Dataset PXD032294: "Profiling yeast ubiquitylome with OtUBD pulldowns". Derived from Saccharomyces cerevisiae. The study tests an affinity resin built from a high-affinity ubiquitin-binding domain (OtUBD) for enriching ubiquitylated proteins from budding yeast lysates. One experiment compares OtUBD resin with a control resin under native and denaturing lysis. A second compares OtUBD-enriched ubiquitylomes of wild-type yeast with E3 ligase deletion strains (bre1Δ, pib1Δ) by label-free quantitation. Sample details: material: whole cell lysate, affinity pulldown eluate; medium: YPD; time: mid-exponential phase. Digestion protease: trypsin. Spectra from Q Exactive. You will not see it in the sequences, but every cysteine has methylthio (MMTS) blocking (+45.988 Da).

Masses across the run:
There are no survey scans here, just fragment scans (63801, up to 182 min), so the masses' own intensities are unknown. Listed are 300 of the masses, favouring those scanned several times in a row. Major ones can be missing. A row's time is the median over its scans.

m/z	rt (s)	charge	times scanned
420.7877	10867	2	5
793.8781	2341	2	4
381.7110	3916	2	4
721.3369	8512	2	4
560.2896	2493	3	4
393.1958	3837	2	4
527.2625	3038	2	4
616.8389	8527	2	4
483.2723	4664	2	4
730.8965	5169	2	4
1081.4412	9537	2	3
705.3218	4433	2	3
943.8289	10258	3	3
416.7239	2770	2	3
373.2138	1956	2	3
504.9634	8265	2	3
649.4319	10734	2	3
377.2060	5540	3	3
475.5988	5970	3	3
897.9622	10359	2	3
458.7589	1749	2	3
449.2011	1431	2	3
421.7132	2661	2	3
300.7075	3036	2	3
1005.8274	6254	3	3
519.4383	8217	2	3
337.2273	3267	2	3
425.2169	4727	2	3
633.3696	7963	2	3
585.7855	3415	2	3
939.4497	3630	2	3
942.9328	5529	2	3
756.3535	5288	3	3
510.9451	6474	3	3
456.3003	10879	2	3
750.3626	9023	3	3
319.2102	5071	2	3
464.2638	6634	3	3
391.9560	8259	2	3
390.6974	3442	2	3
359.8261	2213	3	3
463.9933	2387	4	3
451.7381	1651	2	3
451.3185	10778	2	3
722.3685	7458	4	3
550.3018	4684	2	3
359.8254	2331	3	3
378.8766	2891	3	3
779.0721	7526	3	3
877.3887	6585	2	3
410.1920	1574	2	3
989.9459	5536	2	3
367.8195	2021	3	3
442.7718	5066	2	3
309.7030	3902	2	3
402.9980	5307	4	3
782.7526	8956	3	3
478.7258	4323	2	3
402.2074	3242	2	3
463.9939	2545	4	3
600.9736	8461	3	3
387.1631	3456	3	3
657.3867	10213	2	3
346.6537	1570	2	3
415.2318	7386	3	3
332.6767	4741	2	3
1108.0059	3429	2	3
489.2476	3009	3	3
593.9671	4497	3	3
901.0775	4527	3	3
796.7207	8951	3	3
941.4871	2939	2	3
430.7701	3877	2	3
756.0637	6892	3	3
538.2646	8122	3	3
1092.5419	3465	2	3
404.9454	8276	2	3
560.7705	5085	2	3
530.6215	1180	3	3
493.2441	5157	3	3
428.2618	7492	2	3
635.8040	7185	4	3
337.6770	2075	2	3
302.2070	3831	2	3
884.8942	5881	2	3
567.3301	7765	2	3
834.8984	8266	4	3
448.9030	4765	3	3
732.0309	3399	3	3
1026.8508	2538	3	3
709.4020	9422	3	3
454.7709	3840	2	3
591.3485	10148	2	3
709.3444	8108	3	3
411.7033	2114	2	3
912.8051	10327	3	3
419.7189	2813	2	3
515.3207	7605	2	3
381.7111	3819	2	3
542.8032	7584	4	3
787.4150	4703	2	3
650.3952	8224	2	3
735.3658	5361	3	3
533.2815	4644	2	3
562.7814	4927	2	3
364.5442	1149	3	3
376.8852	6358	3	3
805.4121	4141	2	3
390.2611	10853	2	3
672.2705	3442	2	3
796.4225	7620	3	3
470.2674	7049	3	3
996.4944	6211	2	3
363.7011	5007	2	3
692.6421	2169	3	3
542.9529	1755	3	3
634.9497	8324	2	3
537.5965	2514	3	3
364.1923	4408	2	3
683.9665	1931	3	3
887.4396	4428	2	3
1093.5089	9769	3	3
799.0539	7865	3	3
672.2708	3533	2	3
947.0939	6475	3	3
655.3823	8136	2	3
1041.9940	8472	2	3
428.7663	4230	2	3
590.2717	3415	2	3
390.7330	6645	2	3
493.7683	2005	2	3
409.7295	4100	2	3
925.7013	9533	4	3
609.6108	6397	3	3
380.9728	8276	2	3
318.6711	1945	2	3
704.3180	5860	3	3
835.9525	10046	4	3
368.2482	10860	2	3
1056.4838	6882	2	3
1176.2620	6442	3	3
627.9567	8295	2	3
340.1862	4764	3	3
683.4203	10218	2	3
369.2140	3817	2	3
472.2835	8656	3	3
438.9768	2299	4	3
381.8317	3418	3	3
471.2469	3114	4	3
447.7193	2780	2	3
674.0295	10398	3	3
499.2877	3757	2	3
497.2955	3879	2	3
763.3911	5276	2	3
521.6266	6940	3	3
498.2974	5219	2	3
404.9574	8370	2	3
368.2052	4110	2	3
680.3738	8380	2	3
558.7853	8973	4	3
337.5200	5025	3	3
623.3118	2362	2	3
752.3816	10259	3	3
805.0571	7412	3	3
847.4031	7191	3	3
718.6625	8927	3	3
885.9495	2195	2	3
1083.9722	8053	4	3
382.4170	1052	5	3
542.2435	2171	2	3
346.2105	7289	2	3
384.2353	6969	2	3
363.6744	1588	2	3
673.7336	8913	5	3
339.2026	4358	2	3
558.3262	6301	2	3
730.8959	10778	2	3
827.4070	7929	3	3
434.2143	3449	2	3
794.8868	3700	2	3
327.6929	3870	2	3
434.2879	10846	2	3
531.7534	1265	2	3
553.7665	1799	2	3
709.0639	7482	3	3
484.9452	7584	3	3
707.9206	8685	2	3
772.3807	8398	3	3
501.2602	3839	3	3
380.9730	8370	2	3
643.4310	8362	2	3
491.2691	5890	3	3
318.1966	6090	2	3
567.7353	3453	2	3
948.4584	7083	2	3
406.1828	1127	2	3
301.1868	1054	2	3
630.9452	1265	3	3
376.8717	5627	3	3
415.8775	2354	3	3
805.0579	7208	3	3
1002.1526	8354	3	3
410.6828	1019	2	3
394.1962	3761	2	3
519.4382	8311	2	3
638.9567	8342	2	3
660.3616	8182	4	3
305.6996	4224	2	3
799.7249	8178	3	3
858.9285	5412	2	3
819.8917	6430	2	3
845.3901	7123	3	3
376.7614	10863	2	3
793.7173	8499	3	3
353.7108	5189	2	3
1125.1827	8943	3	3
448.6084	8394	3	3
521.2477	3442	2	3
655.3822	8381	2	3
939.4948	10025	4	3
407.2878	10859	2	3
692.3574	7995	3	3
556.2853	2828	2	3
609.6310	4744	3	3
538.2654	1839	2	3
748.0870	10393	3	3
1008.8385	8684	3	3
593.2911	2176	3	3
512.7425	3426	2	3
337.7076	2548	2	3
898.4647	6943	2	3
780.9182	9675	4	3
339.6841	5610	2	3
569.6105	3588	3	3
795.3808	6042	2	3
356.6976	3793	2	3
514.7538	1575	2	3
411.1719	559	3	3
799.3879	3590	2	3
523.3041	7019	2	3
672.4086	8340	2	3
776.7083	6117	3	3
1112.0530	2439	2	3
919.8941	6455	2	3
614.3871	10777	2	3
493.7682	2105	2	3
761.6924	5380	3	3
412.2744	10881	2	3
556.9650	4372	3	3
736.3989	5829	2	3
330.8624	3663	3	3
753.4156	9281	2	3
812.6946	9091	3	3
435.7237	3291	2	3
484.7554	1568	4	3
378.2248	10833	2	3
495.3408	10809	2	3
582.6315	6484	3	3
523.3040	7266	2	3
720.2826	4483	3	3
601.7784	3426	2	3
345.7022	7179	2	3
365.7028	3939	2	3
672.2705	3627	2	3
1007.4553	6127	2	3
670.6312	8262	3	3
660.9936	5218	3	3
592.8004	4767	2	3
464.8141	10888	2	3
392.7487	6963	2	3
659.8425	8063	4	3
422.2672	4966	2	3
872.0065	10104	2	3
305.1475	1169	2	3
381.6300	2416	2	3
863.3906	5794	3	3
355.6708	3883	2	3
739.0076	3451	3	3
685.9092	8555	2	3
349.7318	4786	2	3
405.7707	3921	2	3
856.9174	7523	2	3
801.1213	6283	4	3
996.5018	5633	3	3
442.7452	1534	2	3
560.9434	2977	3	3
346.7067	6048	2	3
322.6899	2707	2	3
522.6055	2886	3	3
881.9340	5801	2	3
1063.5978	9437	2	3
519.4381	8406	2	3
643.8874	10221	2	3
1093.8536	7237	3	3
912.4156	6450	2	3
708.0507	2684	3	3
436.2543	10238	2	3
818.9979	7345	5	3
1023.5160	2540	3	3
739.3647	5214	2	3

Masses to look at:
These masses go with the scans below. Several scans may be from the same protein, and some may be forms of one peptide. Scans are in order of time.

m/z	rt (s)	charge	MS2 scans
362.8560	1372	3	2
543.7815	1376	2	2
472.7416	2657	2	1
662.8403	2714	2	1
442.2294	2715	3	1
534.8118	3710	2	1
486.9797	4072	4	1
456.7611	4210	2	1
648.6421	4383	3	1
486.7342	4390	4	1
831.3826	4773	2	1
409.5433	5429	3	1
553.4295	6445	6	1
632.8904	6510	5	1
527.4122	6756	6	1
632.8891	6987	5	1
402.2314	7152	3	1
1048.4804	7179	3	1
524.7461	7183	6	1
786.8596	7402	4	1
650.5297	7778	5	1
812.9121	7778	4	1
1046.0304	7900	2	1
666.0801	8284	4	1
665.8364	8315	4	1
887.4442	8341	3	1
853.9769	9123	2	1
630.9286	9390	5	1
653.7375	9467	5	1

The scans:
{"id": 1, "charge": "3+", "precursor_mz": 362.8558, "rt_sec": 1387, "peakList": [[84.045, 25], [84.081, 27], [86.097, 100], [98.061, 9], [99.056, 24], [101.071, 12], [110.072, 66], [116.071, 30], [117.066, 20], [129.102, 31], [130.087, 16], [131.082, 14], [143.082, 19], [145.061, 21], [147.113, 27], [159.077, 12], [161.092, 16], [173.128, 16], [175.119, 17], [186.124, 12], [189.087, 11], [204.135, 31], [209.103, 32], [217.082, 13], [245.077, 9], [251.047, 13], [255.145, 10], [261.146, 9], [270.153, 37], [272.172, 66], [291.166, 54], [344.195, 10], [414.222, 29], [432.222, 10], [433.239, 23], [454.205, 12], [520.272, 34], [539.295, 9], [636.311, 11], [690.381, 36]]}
Proposed sequence: STAHGISAASGK (very high)
Fragment ions:
- immonium K-NH3, 84.081
- immonium L/I, 86.097
- immonium H, 110.072
- internal-SG-CO, 117.066
- y(1)-H2O, 129.102
- y(1)-NH3, 130.087
- internal-SA-CO, 131.082
- internal-AA, 143.082
- internal-SG, 145.061
- y(1), 147.113
- internal-SA, 159.077
- a(2), 161.092
- y(2)-H2O, 186.124
- b(2), 189.087
- y(2), 204.135
- internal-AH, 209.103
- y(3), 291.166
- y(4)-H2O, 344.195
- y(9) 2+, 414.222
- y(5), 433.239
- b(5), 454.205
- y(6), 520.272
- b(7)-H2O, 636.311
- y(8), 690.381

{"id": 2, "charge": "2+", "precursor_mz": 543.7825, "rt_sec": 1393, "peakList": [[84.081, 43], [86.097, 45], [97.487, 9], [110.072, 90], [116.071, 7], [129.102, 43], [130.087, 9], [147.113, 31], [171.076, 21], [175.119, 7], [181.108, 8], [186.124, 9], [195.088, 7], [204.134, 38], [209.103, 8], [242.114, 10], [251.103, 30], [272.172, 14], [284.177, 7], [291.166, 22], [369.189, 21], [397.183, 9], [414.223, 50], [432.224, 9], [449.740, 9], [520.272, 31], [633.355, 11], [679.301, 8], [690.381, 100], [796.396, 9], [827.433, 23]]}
Same neutral mass as scan 1, in a different charge state and at about the same time. Shared peaks include that scan's y(1), y(2), y(3), y(6), y(8) and y(9) 2+.
Proposed sequence: STAHGISAASGK (very high)
Fragment ions:
- immonium K-NH3, 84.081
- immonium L/I, 86.097
- immonium H, 110.072
- y(1)-H2O, 129.102
- y(1)-NH3, 130.087
- y(1), 147.113
- b(2)-H2O, 171.076
- internal-AH-CO, 181.108
- y(2)-H2O, 186.124
- internal-HG, 195.088
- y(2), 204.134
- internal-AH, 209.103
- b(3)-H2O, 242.114
- y(3), 291.166
- a(4), 369.189
- b(4), 397.183
- y(9) 2+, 414.223
- y(10) 2+, 449.740
- y(6), 520.272
- y(7), 633.355
- y(8), 690.381
- b(9), 796.396
- y(9), 827.433

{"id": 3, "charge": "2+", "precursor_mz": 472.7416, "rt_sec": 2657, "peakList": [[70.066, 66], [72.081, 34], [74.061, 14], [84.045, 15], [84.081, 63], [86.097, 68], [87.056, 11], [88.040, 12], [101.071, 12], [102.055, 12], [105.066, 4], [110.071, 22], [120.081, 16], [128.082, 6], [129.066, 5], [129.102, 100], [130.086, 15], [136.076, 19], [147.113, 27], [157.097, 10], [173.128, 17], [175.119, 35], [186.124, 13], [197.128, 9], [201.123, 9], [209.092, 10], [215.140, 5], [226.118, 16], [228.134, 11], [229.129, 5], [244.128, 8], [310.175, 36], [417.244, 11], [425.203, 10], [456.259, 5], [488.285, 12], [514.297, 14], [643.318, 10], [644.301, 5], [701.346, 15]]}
Proposed sequence: DKYIDYK (high)
Fragment ions:
- immonium K-NH3, 84.081
- immonium L/I, 86.097
- a(1), 88.040
- y(1)-H2O, 129.102
- y(1)-NH3, 130.086
- immonium Y, 136.076
- y(1), 147.113
- b(2)-H2O, 226.118
- b(2), 244.128
- y(2), 310.175
- y(3), 425.203
- y(5), 701.346

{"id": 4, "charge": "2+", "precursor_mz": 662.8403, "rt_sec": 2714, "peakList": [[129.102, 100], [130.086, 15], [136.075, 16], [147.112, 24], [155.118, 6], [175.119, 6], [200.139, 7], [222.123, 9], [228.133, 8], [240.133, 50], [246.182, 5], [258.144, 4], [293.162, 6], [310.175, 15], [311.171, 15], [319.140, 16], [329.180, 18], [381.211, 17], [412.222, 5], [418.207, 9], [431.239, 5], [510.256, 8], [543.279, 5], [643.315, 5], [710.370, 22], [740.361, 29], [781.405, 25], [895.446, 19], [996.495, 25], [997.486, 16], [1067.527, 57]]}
Proposed sequence: EKATNASLEAYK (very high)
Fragment ions:
- y(1)-H2O, 129.102
- y(1)-NH3, 130.086
- immonium Y, 136.075
- y(1), 147.112
- internal-KA, 200.139
- b(2)-H2O, 240.133
- b(2), 258.144
- y(2), 310.175
- b(3)-H2O, 311.171
- b(3), 329.180
- y(3), 381.211
- b(4)-H2O, 412.222
- y(4), 510.256
- y(6), 710.370
- y(7), 781.405
- y(8), 895.446
- y(9), 996.495
- b(10)-H2O, 997.486
- y(10), 1067.527

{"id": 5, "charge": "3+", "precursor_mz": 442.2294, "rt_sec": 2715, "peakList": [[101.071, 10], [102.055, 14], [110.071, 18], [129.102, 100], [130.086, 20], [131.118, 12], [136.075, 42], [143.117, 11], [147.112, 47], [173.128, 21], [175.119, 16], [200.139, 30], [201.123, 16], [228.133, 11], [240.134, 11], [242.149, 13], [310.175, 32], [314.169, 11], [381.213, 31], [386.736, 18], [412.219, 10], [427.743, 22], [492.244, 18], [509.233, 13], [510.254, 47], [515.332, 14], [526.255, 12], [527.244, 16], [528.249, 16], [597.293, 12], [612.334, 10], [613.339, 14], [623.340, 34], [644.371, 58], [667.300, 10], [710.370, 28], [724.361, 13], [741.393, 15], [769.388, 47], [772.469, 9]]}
The same neutral mass as scan 4, at another charge and at about the same time. Recurring here: that scan's y(1), y(2), y(3), y(4) and y(6).
Proposed sequence: EKATNASLEAYK (very high)
Fragment ions:
- a(1), 102.055
- y(1)-H2O, 129.102
- y(1)-NH3, 130.086
- immonium Y, 136.075
- y(1), 147.112
- internal-SL-CO, 173.128
- internal-KA, 200.139
- internal-SL, 201.123
- b(2)-H2O, 240.134
- y(2), 310.175
- internal-LEA, 314.169
- y(3), 381.213
- b(4)-H2O, 412.219
- y(4)-H2O, 492.244
- y(4), 510.254
- b(5)-H2O, 526.255
- b(5)-NH3, 527.244
- b(6)-H2O, 597.293
- y(5), 623.340
- y(6), 710.370

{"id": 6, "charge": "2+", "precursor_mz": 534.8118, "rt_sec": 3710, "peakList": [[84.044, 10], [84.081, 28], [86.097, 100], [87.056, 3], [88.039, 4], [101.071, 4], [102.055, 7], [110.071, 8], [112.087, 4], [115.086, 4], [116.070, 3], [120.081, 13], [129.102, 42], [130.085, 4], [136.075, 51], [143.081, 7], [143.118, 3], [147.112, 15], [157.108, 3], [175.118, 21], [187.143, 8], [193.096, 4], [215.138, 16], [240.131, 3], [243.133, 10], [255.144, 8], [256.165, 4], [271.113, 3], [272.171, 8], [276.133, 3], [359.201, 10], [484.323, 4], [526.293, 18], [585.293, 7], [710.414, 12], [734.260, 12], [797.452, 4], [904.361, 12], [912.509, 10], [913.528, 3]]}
Proposed sequence: RLTIPESPR (very high)
Fragment ions:
- immonium E-H2O, 84.044
- immonium L/I, 86.097
- immonium E, 102.055
- immonium R-NH3, 112.087
- y(1)-H2O, 157.108
- y(1), 175.118
- internal-LT-CO, 187.143
- internal-LT, 215.138
- y(2)-NH3, 255.144
- y(2), 272.171
- y(3), 359.201
- b(4), 484.323
- parent-NH3 2+, 526.293
- y(5), 585.293
- b(6), 710.414
- b(7), 797.452
- y(8), 912.509

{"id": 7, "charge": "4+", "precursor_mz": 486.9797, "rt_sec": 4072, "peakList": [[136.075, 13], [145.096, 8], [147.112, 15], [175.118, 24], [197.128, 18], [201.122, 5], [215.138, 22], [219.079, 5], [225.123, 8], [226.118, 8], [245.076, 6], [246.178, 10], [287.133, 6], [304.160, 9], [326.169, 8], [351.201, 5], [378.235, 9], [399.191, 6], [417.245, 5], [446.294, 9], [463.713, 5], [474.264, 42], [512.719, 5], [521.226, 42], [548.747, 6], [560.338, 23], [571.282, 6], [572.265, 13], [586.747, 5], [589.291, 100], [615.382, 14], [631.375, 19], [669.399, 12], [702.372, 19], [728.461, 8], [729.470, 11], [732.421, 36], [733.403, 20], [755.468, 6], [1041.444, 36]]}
Proposed sequence: KIHDTSDEDMAIN[Deamidated]GLER (very high)
Fragment ions:
- y(1), 175.118
- internal-DE, 245.076
- y(2)-NH3, 287.133
- y(2), 304.160
- b(7) 2+, 399.191
- y(3), 417.245
- b(8) 2+, 463.713
- y(4), 474.264
- b(9) 2+, 521.226
- y(5)-H2O, 571.282
- y(5)-NH3, 572.265
- b(10) 2+, 586.747
- y(5), 589.291
- y(6), 702.372
- b(9), 1041.444

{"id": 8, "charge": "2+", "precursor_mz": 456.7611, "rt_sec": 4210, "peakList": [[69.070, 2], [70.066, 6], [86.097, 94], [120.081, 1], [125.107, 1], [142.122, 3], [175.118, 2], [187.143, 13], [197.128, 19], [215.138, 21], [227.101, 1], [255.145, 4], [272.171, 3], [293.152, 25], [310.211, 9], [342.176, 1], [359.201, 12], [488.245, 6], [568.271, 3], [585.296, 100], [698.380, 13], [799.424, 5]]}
Against scan 6, this peptide measures about 156.10 Da lighter. The peaks in common include that scan's y(1), y(2), y(3) and y(5).
Proposed sequence: LTIPESPR (very high)
Fragment ions:
- immonium P, 70.066
- immonium L/I, 86.097
- y(1), 175.118
- a(2), 187.143
- b(2)-H2O, 197.128
- b(2), 215.138
- internal-PE, 227.101
- y(2)-NH3, 255.145
- y(2), 272.171
- y(5) 2+, 293.152
- b(3)-H2O, 310.211
- y(3)-NH3, 342.176
- y(3), 359.201
- y(4), 488.245
- y(5)-NH3, 568.271
- y(5), 585.296
- y(6), 698.380
- y(7), 799.424

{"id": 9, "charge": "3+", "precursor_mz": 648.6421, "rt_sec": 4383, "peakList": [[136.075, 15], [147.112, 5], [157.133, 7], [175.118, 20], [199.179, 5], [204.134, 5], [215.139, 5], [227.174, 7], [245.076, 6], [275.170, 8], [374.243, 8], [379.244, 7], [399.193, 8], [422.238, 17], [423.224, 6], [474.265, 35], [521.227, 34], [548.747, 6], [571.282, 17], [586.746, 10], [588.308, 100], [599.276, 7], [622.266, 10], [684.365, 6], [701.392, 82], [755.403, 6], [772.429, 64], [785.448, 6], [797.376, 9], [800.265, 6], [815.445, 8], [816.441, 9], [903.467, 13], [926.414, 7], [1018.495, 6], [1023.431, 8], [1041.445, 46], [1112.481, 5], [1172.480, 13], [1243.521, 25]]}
Relative to scan 7, the neutral mass is about 0.99 Da lighter. Recurring here: that scan's b(7) 2+, b(9), b(9) 2+, b(10) 2+, y(1) and y(4). Shifted by that mass: scan 7's y(5) to 588.308, y(6) to 701.392.
Proposed sequence: KIHDTSDEDMAINGLER (very high)
Fragment ions:
- y(1), 175.118
- internal-DE, 245.076
- b(3), 379.244
- b(7) 2+, 399.193
- y(4), 474.265
- b(9) 2+, 521.227
- y(5)-NH3, 571.282
- b(10) 2+, 586.746
- y(5), 588.308
- b(11) 2+, 622.266
- y(6)-NH3, 684.365
- y(6), 701.392
- y(7)-NH3, 755.403
- y(7), 772.429
- b(7), 797.376
- y(8), 903.467
- b(8), 926.414
- y(9), 1018.495
- b(9)-H2O, 1023.431
- b(9), 1041.445
- b(10), 1172.480
- b(11), 1243.521

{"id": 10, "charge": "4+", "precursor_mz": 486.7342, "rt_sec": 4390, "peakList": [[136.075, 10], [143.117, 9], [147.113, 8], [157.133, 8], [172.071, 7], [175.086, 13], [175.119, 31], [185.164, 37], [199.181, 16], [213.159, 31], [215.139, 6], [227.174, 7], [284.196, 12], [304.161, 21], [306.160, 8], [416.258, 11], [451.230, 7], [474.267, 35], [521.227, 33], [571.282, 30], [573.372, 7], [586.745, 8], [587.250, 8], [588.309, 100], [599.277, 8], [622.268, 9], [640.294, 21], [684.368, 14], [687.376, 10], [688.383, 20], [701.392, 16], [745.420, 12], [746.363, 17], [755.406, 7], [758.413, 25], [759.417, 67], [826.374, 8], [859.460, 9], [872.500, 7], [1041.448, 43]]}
Same neutral mass as scan 9, at another charge and at about the same time. The peaks in common include scan 9's b(9), b(9) 2+, b(10) 2+, b(11) 2+, y(1), y(4), y(5) and y(6).
Proposed sequence: KIHDTSDEDMAINGLER (high)
Fragment ions:
- internal-NG, 172.071
- y(1), 175.119
- y(2), 304.161
- y(4), 474.267
- b(9) 2+, 521.227
- y(5)-NH3, 571.282
- b(10) 2+, 586.745
- b(10) 2+ isotope, 587.250
- y(5), 588.309
- b(11) 2+, 622.268
- y(6)-NH3, 684.368
- y(6), 701.392
- y(7)-NH3, 755.406
- b(9), 1041.448

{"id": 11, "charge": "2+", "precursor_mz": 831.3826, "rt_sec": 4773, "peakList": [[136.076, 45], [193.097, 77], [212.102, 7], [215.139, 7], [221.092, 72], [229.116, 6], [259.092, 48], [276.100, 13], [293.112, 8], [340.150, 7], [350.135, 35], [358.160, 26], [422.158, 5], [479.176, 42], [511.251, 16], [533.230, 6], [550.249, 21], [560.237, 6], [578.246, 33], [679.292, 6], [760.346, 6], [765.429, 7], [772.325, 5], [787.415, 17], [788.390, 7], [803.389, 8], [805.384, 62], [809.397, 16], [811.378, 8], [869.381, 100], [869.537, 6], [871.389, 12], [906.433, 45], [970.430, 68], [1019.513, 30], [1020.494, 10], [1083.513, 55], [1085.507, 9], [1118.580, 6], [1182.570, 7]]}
Proposed sequence: unidentified

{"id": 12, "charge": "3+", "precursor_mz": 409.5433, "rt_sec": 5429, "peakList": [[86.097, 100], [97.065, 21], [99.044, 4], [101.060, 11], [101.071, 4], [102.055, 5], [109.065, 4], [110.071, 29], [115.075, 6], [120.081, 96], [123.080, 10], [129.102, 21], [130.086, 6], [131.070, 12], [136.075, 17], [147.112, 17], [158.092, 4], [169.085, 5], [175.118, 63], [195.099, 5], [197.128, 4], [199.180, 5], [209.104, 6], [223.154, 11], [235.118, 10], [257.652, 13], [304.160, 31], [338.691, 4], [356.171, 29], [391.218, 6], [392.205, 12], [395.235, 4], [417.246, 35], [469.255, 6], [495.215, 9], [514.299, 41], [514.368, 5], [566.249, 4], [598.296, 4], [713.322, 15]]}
Proposed sequence: FAHIEDPLER (very high)
Fragment ions:
- immonium L/I, 86.097
- immonium E, 102.055
- immonium H, 110.071
- immonium F, 120.081
- y(1)-NH3, 158.092
- y(1), 175.118
- internal-AH, 209.104
- y(4) 2+, 257.652
- y(2), 304.160
- b(3), 356.171
- y(3), 417.246
- b(4), 469.255
- internal-HIED, 495.215
- y(4), 514.299
- b(5), 598.296
- b(6), 713.322

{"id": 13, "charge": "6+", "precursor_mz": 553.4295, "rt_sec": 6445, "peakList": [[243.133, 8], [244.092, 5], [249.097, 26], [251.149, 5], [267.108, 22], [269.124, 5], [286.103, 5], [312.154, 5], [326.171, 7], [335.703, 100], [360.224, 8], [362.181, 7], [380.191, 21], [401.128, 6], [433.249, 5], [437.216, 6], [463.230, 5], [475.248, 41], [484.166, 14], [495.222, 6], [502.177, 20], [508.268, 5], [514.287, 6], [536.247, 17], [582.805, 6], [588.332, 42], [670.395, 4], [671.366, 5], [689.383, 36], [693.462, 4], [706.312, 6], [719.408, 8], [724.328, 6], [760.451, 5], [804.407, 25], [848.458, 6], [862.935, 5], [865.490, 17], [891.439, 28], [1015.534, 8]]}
Proposed sequence: EHLTEGGNM[Oxidation]AFHNHLNDFAHIEDPLERR (high)
Fragment ions:
- internal-EGG, 244.092
- b(2)-H2O, 249.097
- b(2), 267.108
- internal-DPL, 326.171
- y(5) 2+, 335.703
- b(3)-H2O, 362.181
- b(3), 380.191
- b(4)-H2O, 463.230
- internal-HIED, 495.222
- y(8) 2+, 514.287
- y(9) 2+, 582.805
- y(5), 670.395
- b(7)-H2O, 706.312
- b(7), 724.328
- y(14) 2+, 862.935

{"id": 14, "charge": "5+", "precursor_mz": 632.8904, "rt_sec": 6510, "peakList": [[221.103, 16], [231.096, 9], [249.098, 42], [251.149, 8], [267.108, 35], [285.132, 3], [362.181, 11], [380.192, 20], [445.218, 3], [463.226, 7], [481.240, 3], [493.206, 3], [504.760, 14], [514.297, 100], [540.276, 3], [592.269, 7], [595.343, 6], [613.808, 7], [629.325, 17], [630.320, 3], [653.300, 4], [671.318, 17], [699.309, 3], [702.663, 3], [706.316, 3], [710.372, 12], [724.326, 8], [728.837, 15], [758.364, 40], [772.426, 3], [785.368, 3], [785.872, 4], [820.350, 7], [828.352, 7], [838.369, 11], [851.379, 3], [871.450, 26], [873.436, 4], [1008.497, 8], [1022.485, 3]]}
Relative to scan 13, the neutral mass is about 155.12 Da lighter. Shared peaks include that scan's b(2), b(3) and b(7).
Proposed sequence: EHLTEGGNM[Oxidation]AFHNHLN[Deamidated]DFAHIEDPLER (high)
Fragment ions:
- internal-TE, 231.096
- b(2)-H2O, 249.098
- internal-HL, 251.149
- b(2), 267.108
- internal-FH, 285.132
- b(3)-H2O, 362.181
- b(3), 380.192
- b(4)-H2O, 463.226
- b(4), 481.240
- b(9) 2+, 493.206
- y(8) 2+, 504.760
- y(4), 514.297
- y(9) 2+, 540.276
- b(5)-H2O, 592.269
- y(10) 2+, 613.808
- y(5), 629.325
- y(11) 2+, 671.318
- b(7)-H2O, 706.316
- b(7), 724.326
- y(12) 2+, 728.837
- y(6), 758.364
- b(8)-H2O, 820.350
- b(8), 838.369
- y(7), 871.450

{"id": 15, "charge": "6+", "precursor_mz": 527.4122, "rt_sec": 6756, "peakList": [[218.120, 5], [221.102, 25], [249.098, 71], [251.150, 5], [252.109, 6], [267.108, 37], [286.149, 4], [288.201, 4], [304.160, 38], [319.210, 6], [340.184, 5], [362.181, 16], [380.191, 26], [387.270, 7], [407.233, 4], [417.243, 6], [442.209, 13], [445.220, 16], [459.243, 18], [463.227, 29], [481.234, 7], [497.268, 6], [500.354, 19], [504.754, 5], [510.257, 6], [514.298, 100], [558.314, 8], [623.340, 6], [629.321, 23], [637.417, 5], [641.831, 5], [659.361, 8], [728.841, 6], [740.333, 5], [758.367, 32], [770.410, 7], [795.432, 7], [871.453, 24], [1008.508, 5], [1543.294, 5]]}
Against scan 14, the neutral mass is about 0.99 Da lighter. The peaks in common include scan 14's b(2), b(3), b(4), y(4), y(5), y(6), y(7) and y(8) 2+.
Proposed sequence: EHLTEGGNM[Oxidation]AFHNHLNDFAHIEDPLER (high)
Fragment ions:
- b(2)-H2O, 249.098
- internal-HL, 251.150
- internal-HN, 252.109
- b(2), 267.108
- y(2)-H2O, 286.149
- y(2), 304.160
- internal-PLE, 340.184
- b(3)-H2O, 362.181
- b(3), 380.191
- y(3), 417.243
- b(4)-H2O, 463.227
- b(4), 481.234
- y(4)-NH3, 497.268
- y(8) 2+, 504.754
- y(4), 514.298
- y(5), 629.321
- y(6), 758.367
- y(7), 871.453
- y(8), 1008.508

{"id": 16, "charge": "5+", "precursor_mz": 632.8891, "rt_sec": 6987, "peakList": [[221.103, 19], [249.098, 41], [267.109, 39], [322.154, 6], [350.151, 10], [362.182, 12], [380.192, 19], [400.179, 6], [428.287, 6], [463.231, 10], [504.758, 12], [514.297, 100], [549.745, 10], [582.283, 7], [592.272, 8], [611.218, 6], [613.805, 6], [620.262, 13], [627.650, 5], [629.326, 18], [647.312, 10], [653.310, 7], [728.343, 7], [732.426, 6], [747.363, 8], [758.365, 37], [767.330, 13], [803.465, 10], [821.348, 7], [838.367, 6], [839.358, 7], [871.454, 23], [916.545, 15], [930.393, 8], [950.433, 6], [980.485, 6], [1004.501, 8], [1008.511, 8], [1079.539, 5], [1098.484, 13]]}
Proposed sequence: EHLTEGGN[Deamidated]M[Oxidation]AFHNHLNDFAHIEDPLER (low) / EHLTEGGNM[Oxidation]AFHN[Deamidated]HLNDFAHIEDPLER (very low) / EHLTEGGNM[Oxidation]AFHNHLN[Deamidated]DFAHIEDPLER (very low)
Fragment ions (top candidate):
- b(2)-H2O, 249.098
- b(2), 267.109
- b(3)-H2O, 362.182
- b(3), 380.192
- b(4)-H2O, 463.231
- y(8) 2+, 504.758
- y(4), 514.297
- b(5)-H2O, 592.272
- y(10) 2+, 613.805
- y(5), 629.326
- y(12) 2+, 728.343
- y(6), 758.365
- b(8)-H2O, 821.348
- b(8), 839.358
- y(7), 871.454
- y(8), 1008.511
- y(9), 1079.539

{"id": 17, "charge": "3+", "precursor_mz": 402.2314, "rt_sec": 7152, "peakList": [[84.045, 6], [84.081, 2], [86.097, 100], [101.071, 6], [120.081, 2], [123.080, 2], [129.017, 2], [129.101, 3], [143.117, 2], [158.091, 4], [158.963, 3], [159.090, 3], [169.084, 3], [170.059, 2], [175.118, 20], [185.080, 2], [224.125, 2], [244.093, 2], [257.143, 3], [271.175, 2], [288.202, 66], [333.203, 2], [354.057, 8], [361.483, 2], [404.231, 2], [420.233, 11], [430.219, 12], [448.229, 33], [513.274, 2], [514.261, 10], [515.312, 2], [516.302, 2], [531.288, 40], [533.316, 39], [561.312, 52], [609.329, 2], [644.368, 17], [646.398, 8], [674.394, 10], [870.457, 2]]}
Proposed sequence: RGFSLLQDLR (very high)
Fragment ions:
- immonium Q-NH3, 84.045
- immonium L/I, 86.097
- immonium Q, 101.071
- immonium F, 120.081
- y(1)-NH3, 158.091
- y(1), 175.118
- internal-QD, 244.093
- y(4)-H2O 2+, 257.143
- y(2)-NH3, 271.175
- y(2), 288.202
- a(3), 333.203
- a(4), 420.233
- b(4)-H2O, 430.219
- b(4), 448.229
- y(4)-H2O, 513.274
- y(4)-NH3, 514.261
- y(4), 531.288
- a(5), 533.316
- b(5), 561.312
- y(5), 644.368
- a(6), 646.398
- b(6), 674.394

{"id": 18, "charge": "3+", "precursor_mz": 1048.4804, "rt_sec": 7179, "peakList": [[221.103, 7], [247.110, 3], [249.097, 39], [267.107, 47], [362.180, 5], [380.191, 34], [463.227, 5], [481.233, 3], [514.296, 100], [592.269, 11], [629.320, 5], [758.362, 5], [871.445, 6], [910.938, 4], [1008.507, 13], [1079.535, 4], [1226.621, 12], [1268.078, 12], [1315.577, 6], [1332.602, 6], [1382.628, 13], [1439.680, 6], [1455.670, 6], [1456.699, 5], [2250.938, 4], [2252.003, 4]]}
Against scan 15, the neutral mass is about 16.01 Da lighter. Recurring here: that scan's b(2), b(3), b(4), y(4), y(5), y(6), y(7) and y(8).
Proposed sequence: EHLTEGGNMAFHNHLNDFAHIEDPLER (high)
Fragment ions:
- b(2)-H2O, 249.097
- b(2), 267.107
- b(3)-H2O, 362.180
- b(3), 380.191
- b(4)-H2O, 463.227
- b(4), 481.233
- y(4), 514.296
- b(5)-H2O, 592.269
- y(5), 629.320
- y(6), 758.362
- y(7), 871.445
- y(8), 1008.507
- y(9), 1079.535
- y(10), 1226.621
- b(23) 2+, 1315.577
- y(24) 2+, 1382.628
- y(12), 1455.670

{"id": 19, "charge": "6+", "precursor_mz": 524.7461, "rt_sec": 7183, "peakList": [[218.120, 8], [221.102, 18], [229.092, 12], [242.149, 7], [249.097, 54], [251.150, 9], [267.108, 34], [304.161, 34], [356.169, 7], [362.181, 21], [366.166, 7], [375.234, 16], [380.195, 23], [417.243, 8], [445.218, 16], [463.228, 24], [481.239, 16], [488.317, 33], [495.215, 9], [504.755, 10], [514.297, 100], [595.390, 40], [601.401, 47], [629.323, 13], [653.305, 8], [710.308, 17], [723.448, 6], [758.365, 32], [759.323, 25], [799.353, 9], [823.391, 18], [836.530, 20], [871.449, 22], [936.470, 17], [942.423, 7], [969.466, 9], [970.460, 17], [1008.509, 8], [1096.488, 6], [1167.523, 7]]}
Same neutral mass as scan 18, in a different charge state and at about the same time. The peaks in common include scan 18's b(2), b(3), b(4), y(4), y(5), y(6), y(7) and y(8).
Proposed sequence: EHLTEGGNMAFHNHLNDFAHIEDPLER (high)
Fragment ions:
- internal-GGN, 229.092
- b(2)-H2O, 249.097
- internal-HL, 251.150
- b(2), 267.108
- y(2), 304.161
- internal-AFH, 356.169
- b(3)-H2O, 362.181
- b(3), 380.195
- y(3), 417.243
- b(4)-H2O, 463.228
- b(4), 481.239
- internal-HIED, 495.215
- y(8) 2+, 504.755
- y(4), 514.297
- y(5), 629.323
- y(6), 758.365
- y(7), 871.449
- y(16)-NH3 2+, 970.460
- y(8), 1008.509

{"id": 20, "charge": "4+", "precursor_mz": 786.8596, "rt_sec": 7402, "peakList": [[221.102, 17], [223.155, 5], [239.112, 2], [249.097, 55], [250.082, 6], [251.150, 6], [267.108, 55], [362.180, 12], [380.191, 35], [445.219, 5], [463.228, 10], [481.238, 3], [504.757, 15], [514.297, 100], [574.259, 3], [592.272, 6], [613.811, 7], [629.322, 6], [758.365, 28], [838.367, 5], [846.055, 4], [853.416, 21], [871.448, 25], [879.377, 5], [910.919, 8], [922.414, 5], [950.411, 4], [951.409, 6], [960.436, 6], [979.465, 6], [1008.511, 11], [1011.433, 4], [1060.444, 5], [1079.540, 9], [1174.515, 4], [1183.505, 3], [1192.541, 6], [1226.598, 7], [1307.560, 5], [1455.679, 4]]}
Relative to scan 19, the neutral mass is about 0.98 Da heavier. Recurring here: scan 19's b(3), b(4), y(4), y(5), y(6), y(7), y(8) and y(8) 2+.
Proposed sequence: EHLTEGGNMAFHN[Deamidated]HLNDFAHIEDPLER (high)
Fragment ions:
- internal-HL-CO, 223.155
- a(2), 239.112
- b(2)-H2O, 249.097
- internal-HL, 251.150
- b(2), 267.108
- b(3)-H2O, 362.180
- b(3), 380.191
- b(4)-H2O, 463.228
- b(4), 481.238
- y(8) 2+, 504.757
- y(4), 514.297
- b(5)-H2O, 592.272
- y(10) 2+, 613.811
- y(5), 629.322
- y(6), 758.365
- b(8), 838.367
- y(14) 2+, 853.416
- y(7), 871.448
- y(15) 2+, 910.919
- y(24) 3+, 922.414
- y(16) 2+, 979.465
- y(8), 1008.511
- b(19)-NH3 2+, 1060.444
- y(9), 1079.540
- y(12), 1455.679

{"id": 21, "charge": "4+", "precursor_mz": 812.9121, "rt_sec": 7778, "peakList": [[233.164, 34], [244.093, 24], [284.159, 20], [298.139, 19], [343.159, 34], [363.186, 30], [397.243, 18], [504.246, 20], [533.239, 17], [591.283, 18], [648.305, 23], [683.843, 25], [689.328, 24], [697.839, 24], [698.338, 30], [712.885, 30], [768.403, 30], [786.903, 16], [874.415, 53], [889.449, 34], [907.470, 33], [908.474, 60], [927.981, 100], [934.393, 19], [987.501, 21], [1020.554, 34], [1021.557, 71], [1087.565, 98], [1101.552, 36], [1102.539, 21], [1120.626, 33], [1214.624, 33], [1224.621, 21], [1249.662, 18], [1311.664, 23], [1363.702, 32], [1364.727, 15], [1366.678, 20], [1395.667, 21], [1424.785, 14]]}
Proposed sequence: FRNDKLDYENVPSVIFSHPEAGSIGISEK (high)
Fragment ions:
- internal-VPS, 284.159
- internal-PEA, 298.139
- internal-ENV, 343.159
- y(3), 363.186
- internal-PSVI, 397.243
- b(4), 533.239
- b(9) 2+, 591.283
- b(10) 2+, 648.305
- b(11)-NH3 2+, 689.328
- b(11) 2+, 697.839
- b(11) 2+ isotope, 698.338
- b(7), 889.449
- y(18) 2+, 927.981
- y(11), 1087.565
- y(12), 1224.621
- y(13), 1311.664

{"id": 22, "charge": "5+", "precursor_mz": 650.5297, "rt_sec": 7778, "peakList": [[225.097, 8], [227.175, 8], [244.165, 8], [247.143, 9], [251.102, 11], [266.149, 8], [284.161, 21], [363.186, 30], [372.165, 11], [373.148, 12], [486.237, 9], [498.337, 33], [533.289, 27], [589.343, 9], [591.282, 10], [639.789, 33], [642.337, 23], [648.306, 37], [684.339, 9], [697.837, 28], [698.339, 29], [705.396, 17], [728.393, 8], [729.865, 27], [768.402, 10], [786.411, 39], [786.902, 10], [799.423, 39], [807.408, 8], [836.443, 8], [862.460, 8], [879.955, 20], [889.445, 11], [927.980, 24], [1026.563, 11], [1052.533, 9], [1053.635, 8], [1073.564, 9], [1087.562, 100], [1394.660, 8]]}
Same neutral mass as scan 21, at another charge and at about the same time. Recurring here: scan 21's b(7), b(9) 2+, b(10) 2+, b(11) 2+, y(3), y(11) and y(18) 2+.
Proposed sequence: FRNDKLDYENVPSVIFSHPEAGSIGISEK (high)
Fragment ions:
- internal-SH, 225.097
- internal-VPS-H2O, 266.149
- internal-VPS, 284.161
- y(3), 363.186
- internal-FSH, 372.165
- y(5), 533.289
- b(9) 2+, 591.282
- b(10)-NH3 2+, 639.789
- b(10) 2+, 648.306
- b(11) 2+, 697.837
- b(11) 2+ isotope, 698.339
- y(14) 2+, 729.865
- y(15) 2+, 786.411
- b(7), 889.445
- y(18) 2+, 927.980
- b(8), 1052.533
- y(11), 1087.562
- b(11), 1394.660

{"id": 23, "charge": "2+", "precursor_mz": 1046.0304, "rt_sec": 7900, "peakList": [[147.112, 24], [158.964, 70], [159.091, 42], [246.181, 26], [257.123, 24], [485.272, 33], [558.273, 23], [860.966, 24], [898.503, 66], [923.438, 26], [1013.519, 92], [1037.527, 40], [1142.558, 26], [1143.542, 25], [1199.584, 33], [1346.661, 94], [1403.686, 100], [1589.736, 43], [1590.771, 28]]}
Proposed sequence: RLALESIDDEGFGWQQVK (very high)
Fragment ions:
- y(1), 147.112
- immonium W, 159.091
- y(2), 246.181
- internal-QQ, 257.123
- y(4)-NH3, 485.272
- b(8), 898.503
- b(16) 2+, 923.438
- b(9), 1013.519
- parent-NH3 2+, 1037.527
- b(10), 1142.558
- b(11), 1199.584
- b(12), 1346.661
- b(13), 1403.686
- b(14), 1589.736

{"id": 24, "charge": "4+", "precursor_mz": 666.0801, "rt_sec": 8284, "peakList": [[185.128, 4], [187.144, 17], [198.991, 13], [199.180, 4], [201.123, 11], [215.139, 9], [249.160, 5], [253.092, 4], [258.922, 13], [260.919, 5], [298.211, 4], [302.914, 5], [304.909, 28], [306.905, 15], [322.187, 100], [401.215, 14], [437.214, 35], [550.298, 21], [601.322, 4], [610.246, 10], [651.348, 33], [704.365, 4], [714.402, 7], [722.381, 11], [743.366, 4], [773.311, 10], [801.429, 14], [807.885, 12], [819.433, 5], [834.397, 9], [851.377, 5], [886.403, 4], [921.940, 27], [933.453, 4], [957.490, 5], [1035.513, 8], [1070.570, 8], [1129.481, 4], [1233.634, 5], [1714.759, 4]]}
Proposed sequence: KTLEEINELYHDEIDPATLN[Deamidated]FR (very high)
Fragment ions:
- internal-TL-CO, 187.144
- internal-TL, 215.139
- internal-HD, 253.092
- y(2), 322.187
- y(7)-H2O 2+, 401.215
- y(3), 437.214
- y(4), 550.298
- b(5), 601.322
- y(5), 651.348
- y(6)-H2O, 704.365
- b(6), 714.402
- y(6), 722.381
- b(12) 2+, 743.366
- y(7)-H2O, 801.429
- b(13) 2+, 807.885
- y(7), 819.433
- b(15) 2+, 921.940
- b(8), 957.490
- b(9), 1070.570
- b(10), 1233.634

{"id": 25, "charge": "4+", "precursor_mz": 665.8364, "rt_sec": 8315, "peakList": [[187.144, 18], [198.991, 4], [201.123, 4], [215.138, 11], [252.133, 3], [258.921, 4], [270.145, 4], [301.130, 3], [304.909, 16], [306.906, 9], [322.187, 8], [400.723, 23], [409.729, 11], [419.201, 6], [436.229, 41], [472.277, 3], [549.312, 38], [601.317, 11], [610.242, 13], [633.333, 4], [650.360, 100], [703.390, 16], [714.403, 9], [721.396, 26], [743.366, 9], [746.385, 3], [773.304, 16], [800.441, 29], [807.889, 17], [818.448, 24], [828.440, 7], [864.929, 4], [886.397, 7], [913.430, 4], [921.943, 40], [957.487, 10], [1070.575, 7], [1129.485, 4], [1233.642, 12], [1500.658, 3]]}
Relative to scan 24, this peptide measures about 0.97 Da lighter. Recurring here: scan 24's b(6), b(8), b(9), b(10), b(12) 2+, b(13) 2+, b(15) 2+ and y(2). Shifted by that mass: scan 24's y(3) to 436.229, y(4) to 549.312, y(5) to 650.360, y(6) to 721.396, y(7) to 818.448.
Proposed sequence: KTLEEINELYHDEIDPATLNFR (very high)
Fragment ions:
- internal-TL-CO, 187.144
- internal-TL, 215.138
- internal-PAT-H2O, 252.133
- internal-PAT, 270.145
- internal-YH, 301.130
- y(2), 322.187
- y(7)-H2O 2+, 400.723
- y(7) 2+, 409.729
- y(3)-NH3, 419.201
- y(3), 436.229
- b(4), 472.277
- y(4), 549.312
- b(5), 601.317
- y(5)-NH3, 633.333
- y(5), 650.360
- y(6)-H2O, 703.390
- b(6), 714.403
- y(6), 721.396
- b(12) 2+, 743.366
- y(7)-H2O, 800.441
- b(13) 2+, 807.889
- y(7), 818.448
- b(7), 828.440
- b(15)-NH3 2+, 913.430
- b(15) 2+, 921.943
- b(8), 957.487
- b(9), 1070.575
- b(10), 1233.642

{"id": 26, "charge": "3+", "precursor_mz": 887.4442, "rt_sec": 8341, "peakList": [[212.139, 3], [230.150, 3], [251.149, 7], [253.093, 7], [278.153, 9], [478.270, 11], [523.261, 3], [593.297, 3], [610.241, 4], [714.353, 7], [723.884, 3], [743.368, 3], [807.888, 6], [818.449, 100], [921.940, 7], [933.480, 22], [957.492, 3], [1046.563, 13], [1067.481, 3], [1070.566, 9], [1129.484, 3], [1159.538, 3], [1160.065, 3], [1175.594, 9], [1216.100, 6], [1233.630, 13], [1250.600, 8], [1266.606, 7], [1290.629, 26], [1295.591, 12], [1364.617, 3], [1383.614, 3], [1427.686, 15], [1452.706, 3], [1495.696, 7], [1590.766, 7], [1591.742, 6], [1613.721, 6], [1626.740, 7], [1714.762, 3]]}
Same neutral mass as scan 25, in a different charge state and at about the same time. The peaks in common include scan 25's b(8), b(9), b(10), b(12) 2+, b(13) 2+, b(15) 2+ and y(7).
Proposed sequence: KTLEEINELYHDEIDPATLNFR (very high)
Fragment ions:
- b(2)-H2O, 212.139
- b(2), 230.150
- internal-HD, 253.093
- y(12) 2+, 714.353
- b(12) 2+, 743.368
- b(13) 2+, 807.888
- y(7), 818.449
- b(15) 2+, 921.940
- y(8), 933.480
- b(8), 957.492
- y(9), 1046.563
- b(9), 1070.566
- y(19) 2+, 1159.538
- y(10), 1175.594
- y(20) 2+, 1216.100
- b(10), 1233.630
- y(21) 2+, 1266.606
- y(11), 1290.629
- y(12), 1427.686
- y(13), 1590.766

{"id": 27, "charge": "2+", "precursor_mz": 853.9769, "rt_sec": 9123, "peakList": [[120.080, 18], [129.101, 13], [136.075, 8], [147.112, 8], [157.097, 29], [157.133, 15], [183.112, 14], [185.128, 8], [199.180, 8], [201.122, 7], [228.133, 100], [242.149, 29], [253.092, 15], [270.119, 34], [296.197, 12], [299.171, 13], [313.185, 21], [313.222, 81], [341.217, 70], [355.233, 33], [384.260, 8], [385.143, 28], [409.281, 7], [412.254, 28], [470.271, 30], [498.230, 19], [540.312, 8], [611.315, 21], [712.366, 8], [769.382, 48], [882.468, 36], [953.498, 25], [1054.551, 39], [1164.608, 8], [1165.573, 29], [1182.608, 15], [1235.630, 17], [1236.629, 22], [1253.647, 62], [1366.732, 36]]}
Proposed sequence: VGAIIAQTALGTLIDHN (very high)
Fragment ions:
- a(2), 129.101
- b(2), 157.097
- internal-AI-CO, 157.133
- internal-AI, 185.128
- b(3), 228.133
- internal-GAI, 242.149
- y(2)-NH3, 253.092
- y(2), 270.119
- internal-IAQ, 313.185
- a(4), 313.222
- b(4), 341.217
- internal-GAII, 355.233
- y(3), 385.143
- y(4), 498.230
- y(5), 611.315
- y(6), 712.366
- y(7), 769.382
- y(8), 882.468
- y(9), 953.498
- y(10), 1054.551
- y(11)-H2O, 1164.608
- y(11)-NH3, 1165.573
- y(11), 1182.608
- y(12)-H2O, 1235.630
- y(12)-NH3, 1236.629
- y(12), 1253.647
- y(13), 1366.732

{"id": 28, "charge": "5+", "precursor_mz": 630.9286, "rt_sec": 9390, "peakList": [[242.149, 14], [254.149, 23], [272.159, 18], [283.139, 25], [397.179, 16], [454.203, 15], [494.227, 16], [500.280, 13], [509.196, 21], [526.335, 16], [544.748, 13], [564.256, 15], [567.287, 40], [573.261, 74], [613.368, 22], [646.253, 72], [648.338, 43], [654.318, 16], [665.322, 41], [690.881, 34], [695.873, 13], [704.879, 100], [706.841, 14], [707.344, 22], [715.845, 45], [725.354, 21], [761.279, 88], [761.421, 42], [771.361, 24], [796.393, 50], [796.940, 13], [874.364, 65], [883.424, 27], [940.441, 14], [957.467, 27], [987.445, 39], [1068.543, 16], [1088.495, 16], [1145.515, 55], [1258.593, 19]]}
Proposed sequence: STAHGISAASGKVGAIIAQTALGTLIDHNCAR (very high)
Fragment ions:
- internal-GAI, 242.149
- internal-ISA-H2O, 254.149
- internal-ISA, 272.159
- b(4), 397.179
- b(5), 454.203
- y(8) 2+, 494.227
- y(4), 509.196
- y(9) 2+, 544.748
- y(10)-H2O 2+, 564.256
- b(6), 567.287
- y(10) 2+, 573.261
- y(5), 646.253
- b(15) 2+, 648.338
- b(7), 654.318
- y(12) 2+, 665.322
- b(16)-H2O 2+, 695.873
- b(16) 2+, 704.879
- y(13)-H2O 2+, 706.841
- b(8)-H2O, 707.344
- y(13) 2+, 715.845
- b(8), 725.354
- y(6), 761.279
- b(17) 2+, 761.421
- y(14)-NH3 2+, 771.361
- b(9), 796.393
- b(18) 2+, 796.940
- y(7), 874.364
- b(10), 883.424
- b(11), 940.441
- y(8), 987.445
- b(12), 1068.543
- y(9), 1088.495
- y(10), 1145.515
- y(11), 1258.593

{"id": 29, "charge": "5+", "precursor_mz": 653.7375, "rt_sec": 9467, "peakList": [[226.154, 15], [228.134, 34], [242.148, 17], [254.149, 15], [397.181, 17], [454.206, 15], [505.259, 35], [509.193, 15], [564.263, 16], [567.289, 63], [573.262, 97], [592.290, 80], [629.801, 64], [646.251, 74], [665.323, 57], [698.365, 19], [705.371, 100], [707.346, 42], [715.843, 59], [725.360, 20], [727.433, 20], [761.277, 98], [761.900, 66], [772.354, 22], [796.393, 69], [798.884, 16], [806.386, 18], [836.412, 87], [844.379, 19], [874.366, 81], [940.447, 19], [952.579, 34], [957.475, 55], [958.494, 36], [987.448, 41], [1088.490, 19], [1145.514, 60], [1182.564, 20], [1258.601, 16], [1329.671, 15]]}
Against scan 28, the neutral mass is about 114.04 Da heavier. The peaks in common include that scan's y(7), y(8), y(9), y(10), y(10) 2+, y(11), y(12) 2+ and y(13) 2+. Shifted by that mass, divided by the ion's charge: scan 28's b(12) to 1182.564, b(15) 2+ to 705.371, b(16) 2+ to 761.900.
Proposed sequence: STAHGISAASGK[GG]VGAIIAQTALGTLIDHNCAR (high)
Fragment ions:
- internal-VGA, 228.134
- internal-GAI, 242.148
- b(4), 397.181
- b(5), 454.206
- y(4), 509.193
- y(10)-H2O 2+, 564.263
- b(6), 567.289
- y(10) 2+, 573.262
- y(11) 2+, 629.801
- y(5), 646.251
- y(12) 2+, 665.323
- b(15) 2+, 705.371
- b(8)-H2O, 707.346
- y(13) 2+, 715.843
- b(8), 725.360
- y(6), 761.277
- b(16) 2+, 761.900
- b(9), 796.393
- y(15)-H2O 2+, 806.386
- y(7), 874.366
- b(11), 940.447
- y(8), 987.448
- y(9), 1088.490
- y(10), 1145.514
- b(12), 1182.564
- y(11), 1258.601

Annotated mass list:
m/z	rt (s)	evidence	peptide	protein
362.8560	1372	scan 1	STAHGISAASGK	PHO84
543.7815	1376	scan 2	STAHGISAASGK	PHO84
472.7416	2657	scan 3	DKYIDYK	SYG1
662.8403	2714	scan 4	EKATNASLEAYK	BMH1
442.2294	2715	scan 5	EKATNASLEAYK	BMH1
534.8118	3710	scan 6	RLTIPESPR	PHO84
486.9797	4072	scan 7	KIHDTSDEDMAIN[Deamidated]GLER	PHO84
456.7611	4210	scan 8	LTIPESPR	PHO84
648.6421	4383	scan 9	KIHDTSDEDMAINGLER	PHO84
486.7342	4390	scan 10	KIHDTSDEDMAINGLER	PHO84
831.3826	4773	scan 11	unlabelled	-
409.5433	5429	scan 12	FAHIEDPLER	PHO84
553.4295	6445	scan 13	EHLTEGGNM[Oxidation]AFHNHLNDFAHIEDPLERR	PHO84
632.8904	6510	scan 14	EHLTEGGNM[Oxidation]AFHNHLN[Deamidated]DFAHIEDPLER	PHO84
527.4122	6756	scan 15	EHLTEGGNM[Oxidation]AFHNHLNDFAHIEDPLER	PHO84
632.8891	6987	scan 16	EHLTEGGN[Deamidated]M[Oxidation]AFHNHLNDFAHIEDPLER (only a guess)	PHO84, if the peptide is right
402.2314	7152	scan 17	RGFSLLQDLR	SYG1
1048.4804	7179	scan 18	EHLTEGGNMAFHNHLNDFAHIEDPLER	PHO84
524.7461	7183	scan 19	EHLTEGGNMAFHNHLNDFAHIEDPLER	PHO84
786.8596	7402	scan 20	EHLTEGGNMAFHN[Deamidated]HLNDFAHIEDPLER	PHO84
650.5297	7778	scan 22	FRNDKLDYENVPSVIFSHPEAGSIGISEK	GLR1
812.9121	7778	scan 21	FRNDKLDYENVPSVIFSHPEAGSIGISEK	GLR1
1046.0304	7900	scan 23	RLALESIDDEGFGWQQVK	PHO84
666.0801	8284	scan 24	KTLEEINELYHDEIDPATLN[Deamidated]FR	PHO84
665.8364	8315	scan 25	KTLEEINELYHDEIDPATLNFR	PHO84
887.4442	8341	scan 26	KTLEEINELYHDEIDPATLNFR	PHO84
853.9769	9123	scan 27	VGAIIAQTALGTLIDHN	PHO84
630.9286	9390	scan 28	STAHGISAASGKVGAIIAQTALGTLIDHNCAR	PHO84
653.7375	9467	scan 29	STAHGISAASGK[GG]VGAIIAQTALGTLIDHNCAR	PHO84

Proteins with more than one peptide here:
- Scans 1, 2, 6, 7, 8, 9, 10, 12, 13, 14, 15, 18, 19, 20, 23, 24, 25, 26, 27, 28 and 29: 11 peptides of Inorganic phosphate transporter PHO84 (PHO84, P25297). These scans cover residues 19-64, 267-275, 298-314, 481-512 and 548-569 of its 587 residues. Scan 16 may belong here too.
- Scans 3 and 17: 2 peptides of Protein SYG1 (SYG1, P40528). These scans cover residues 17-23 and 218-227 of its 902 residues.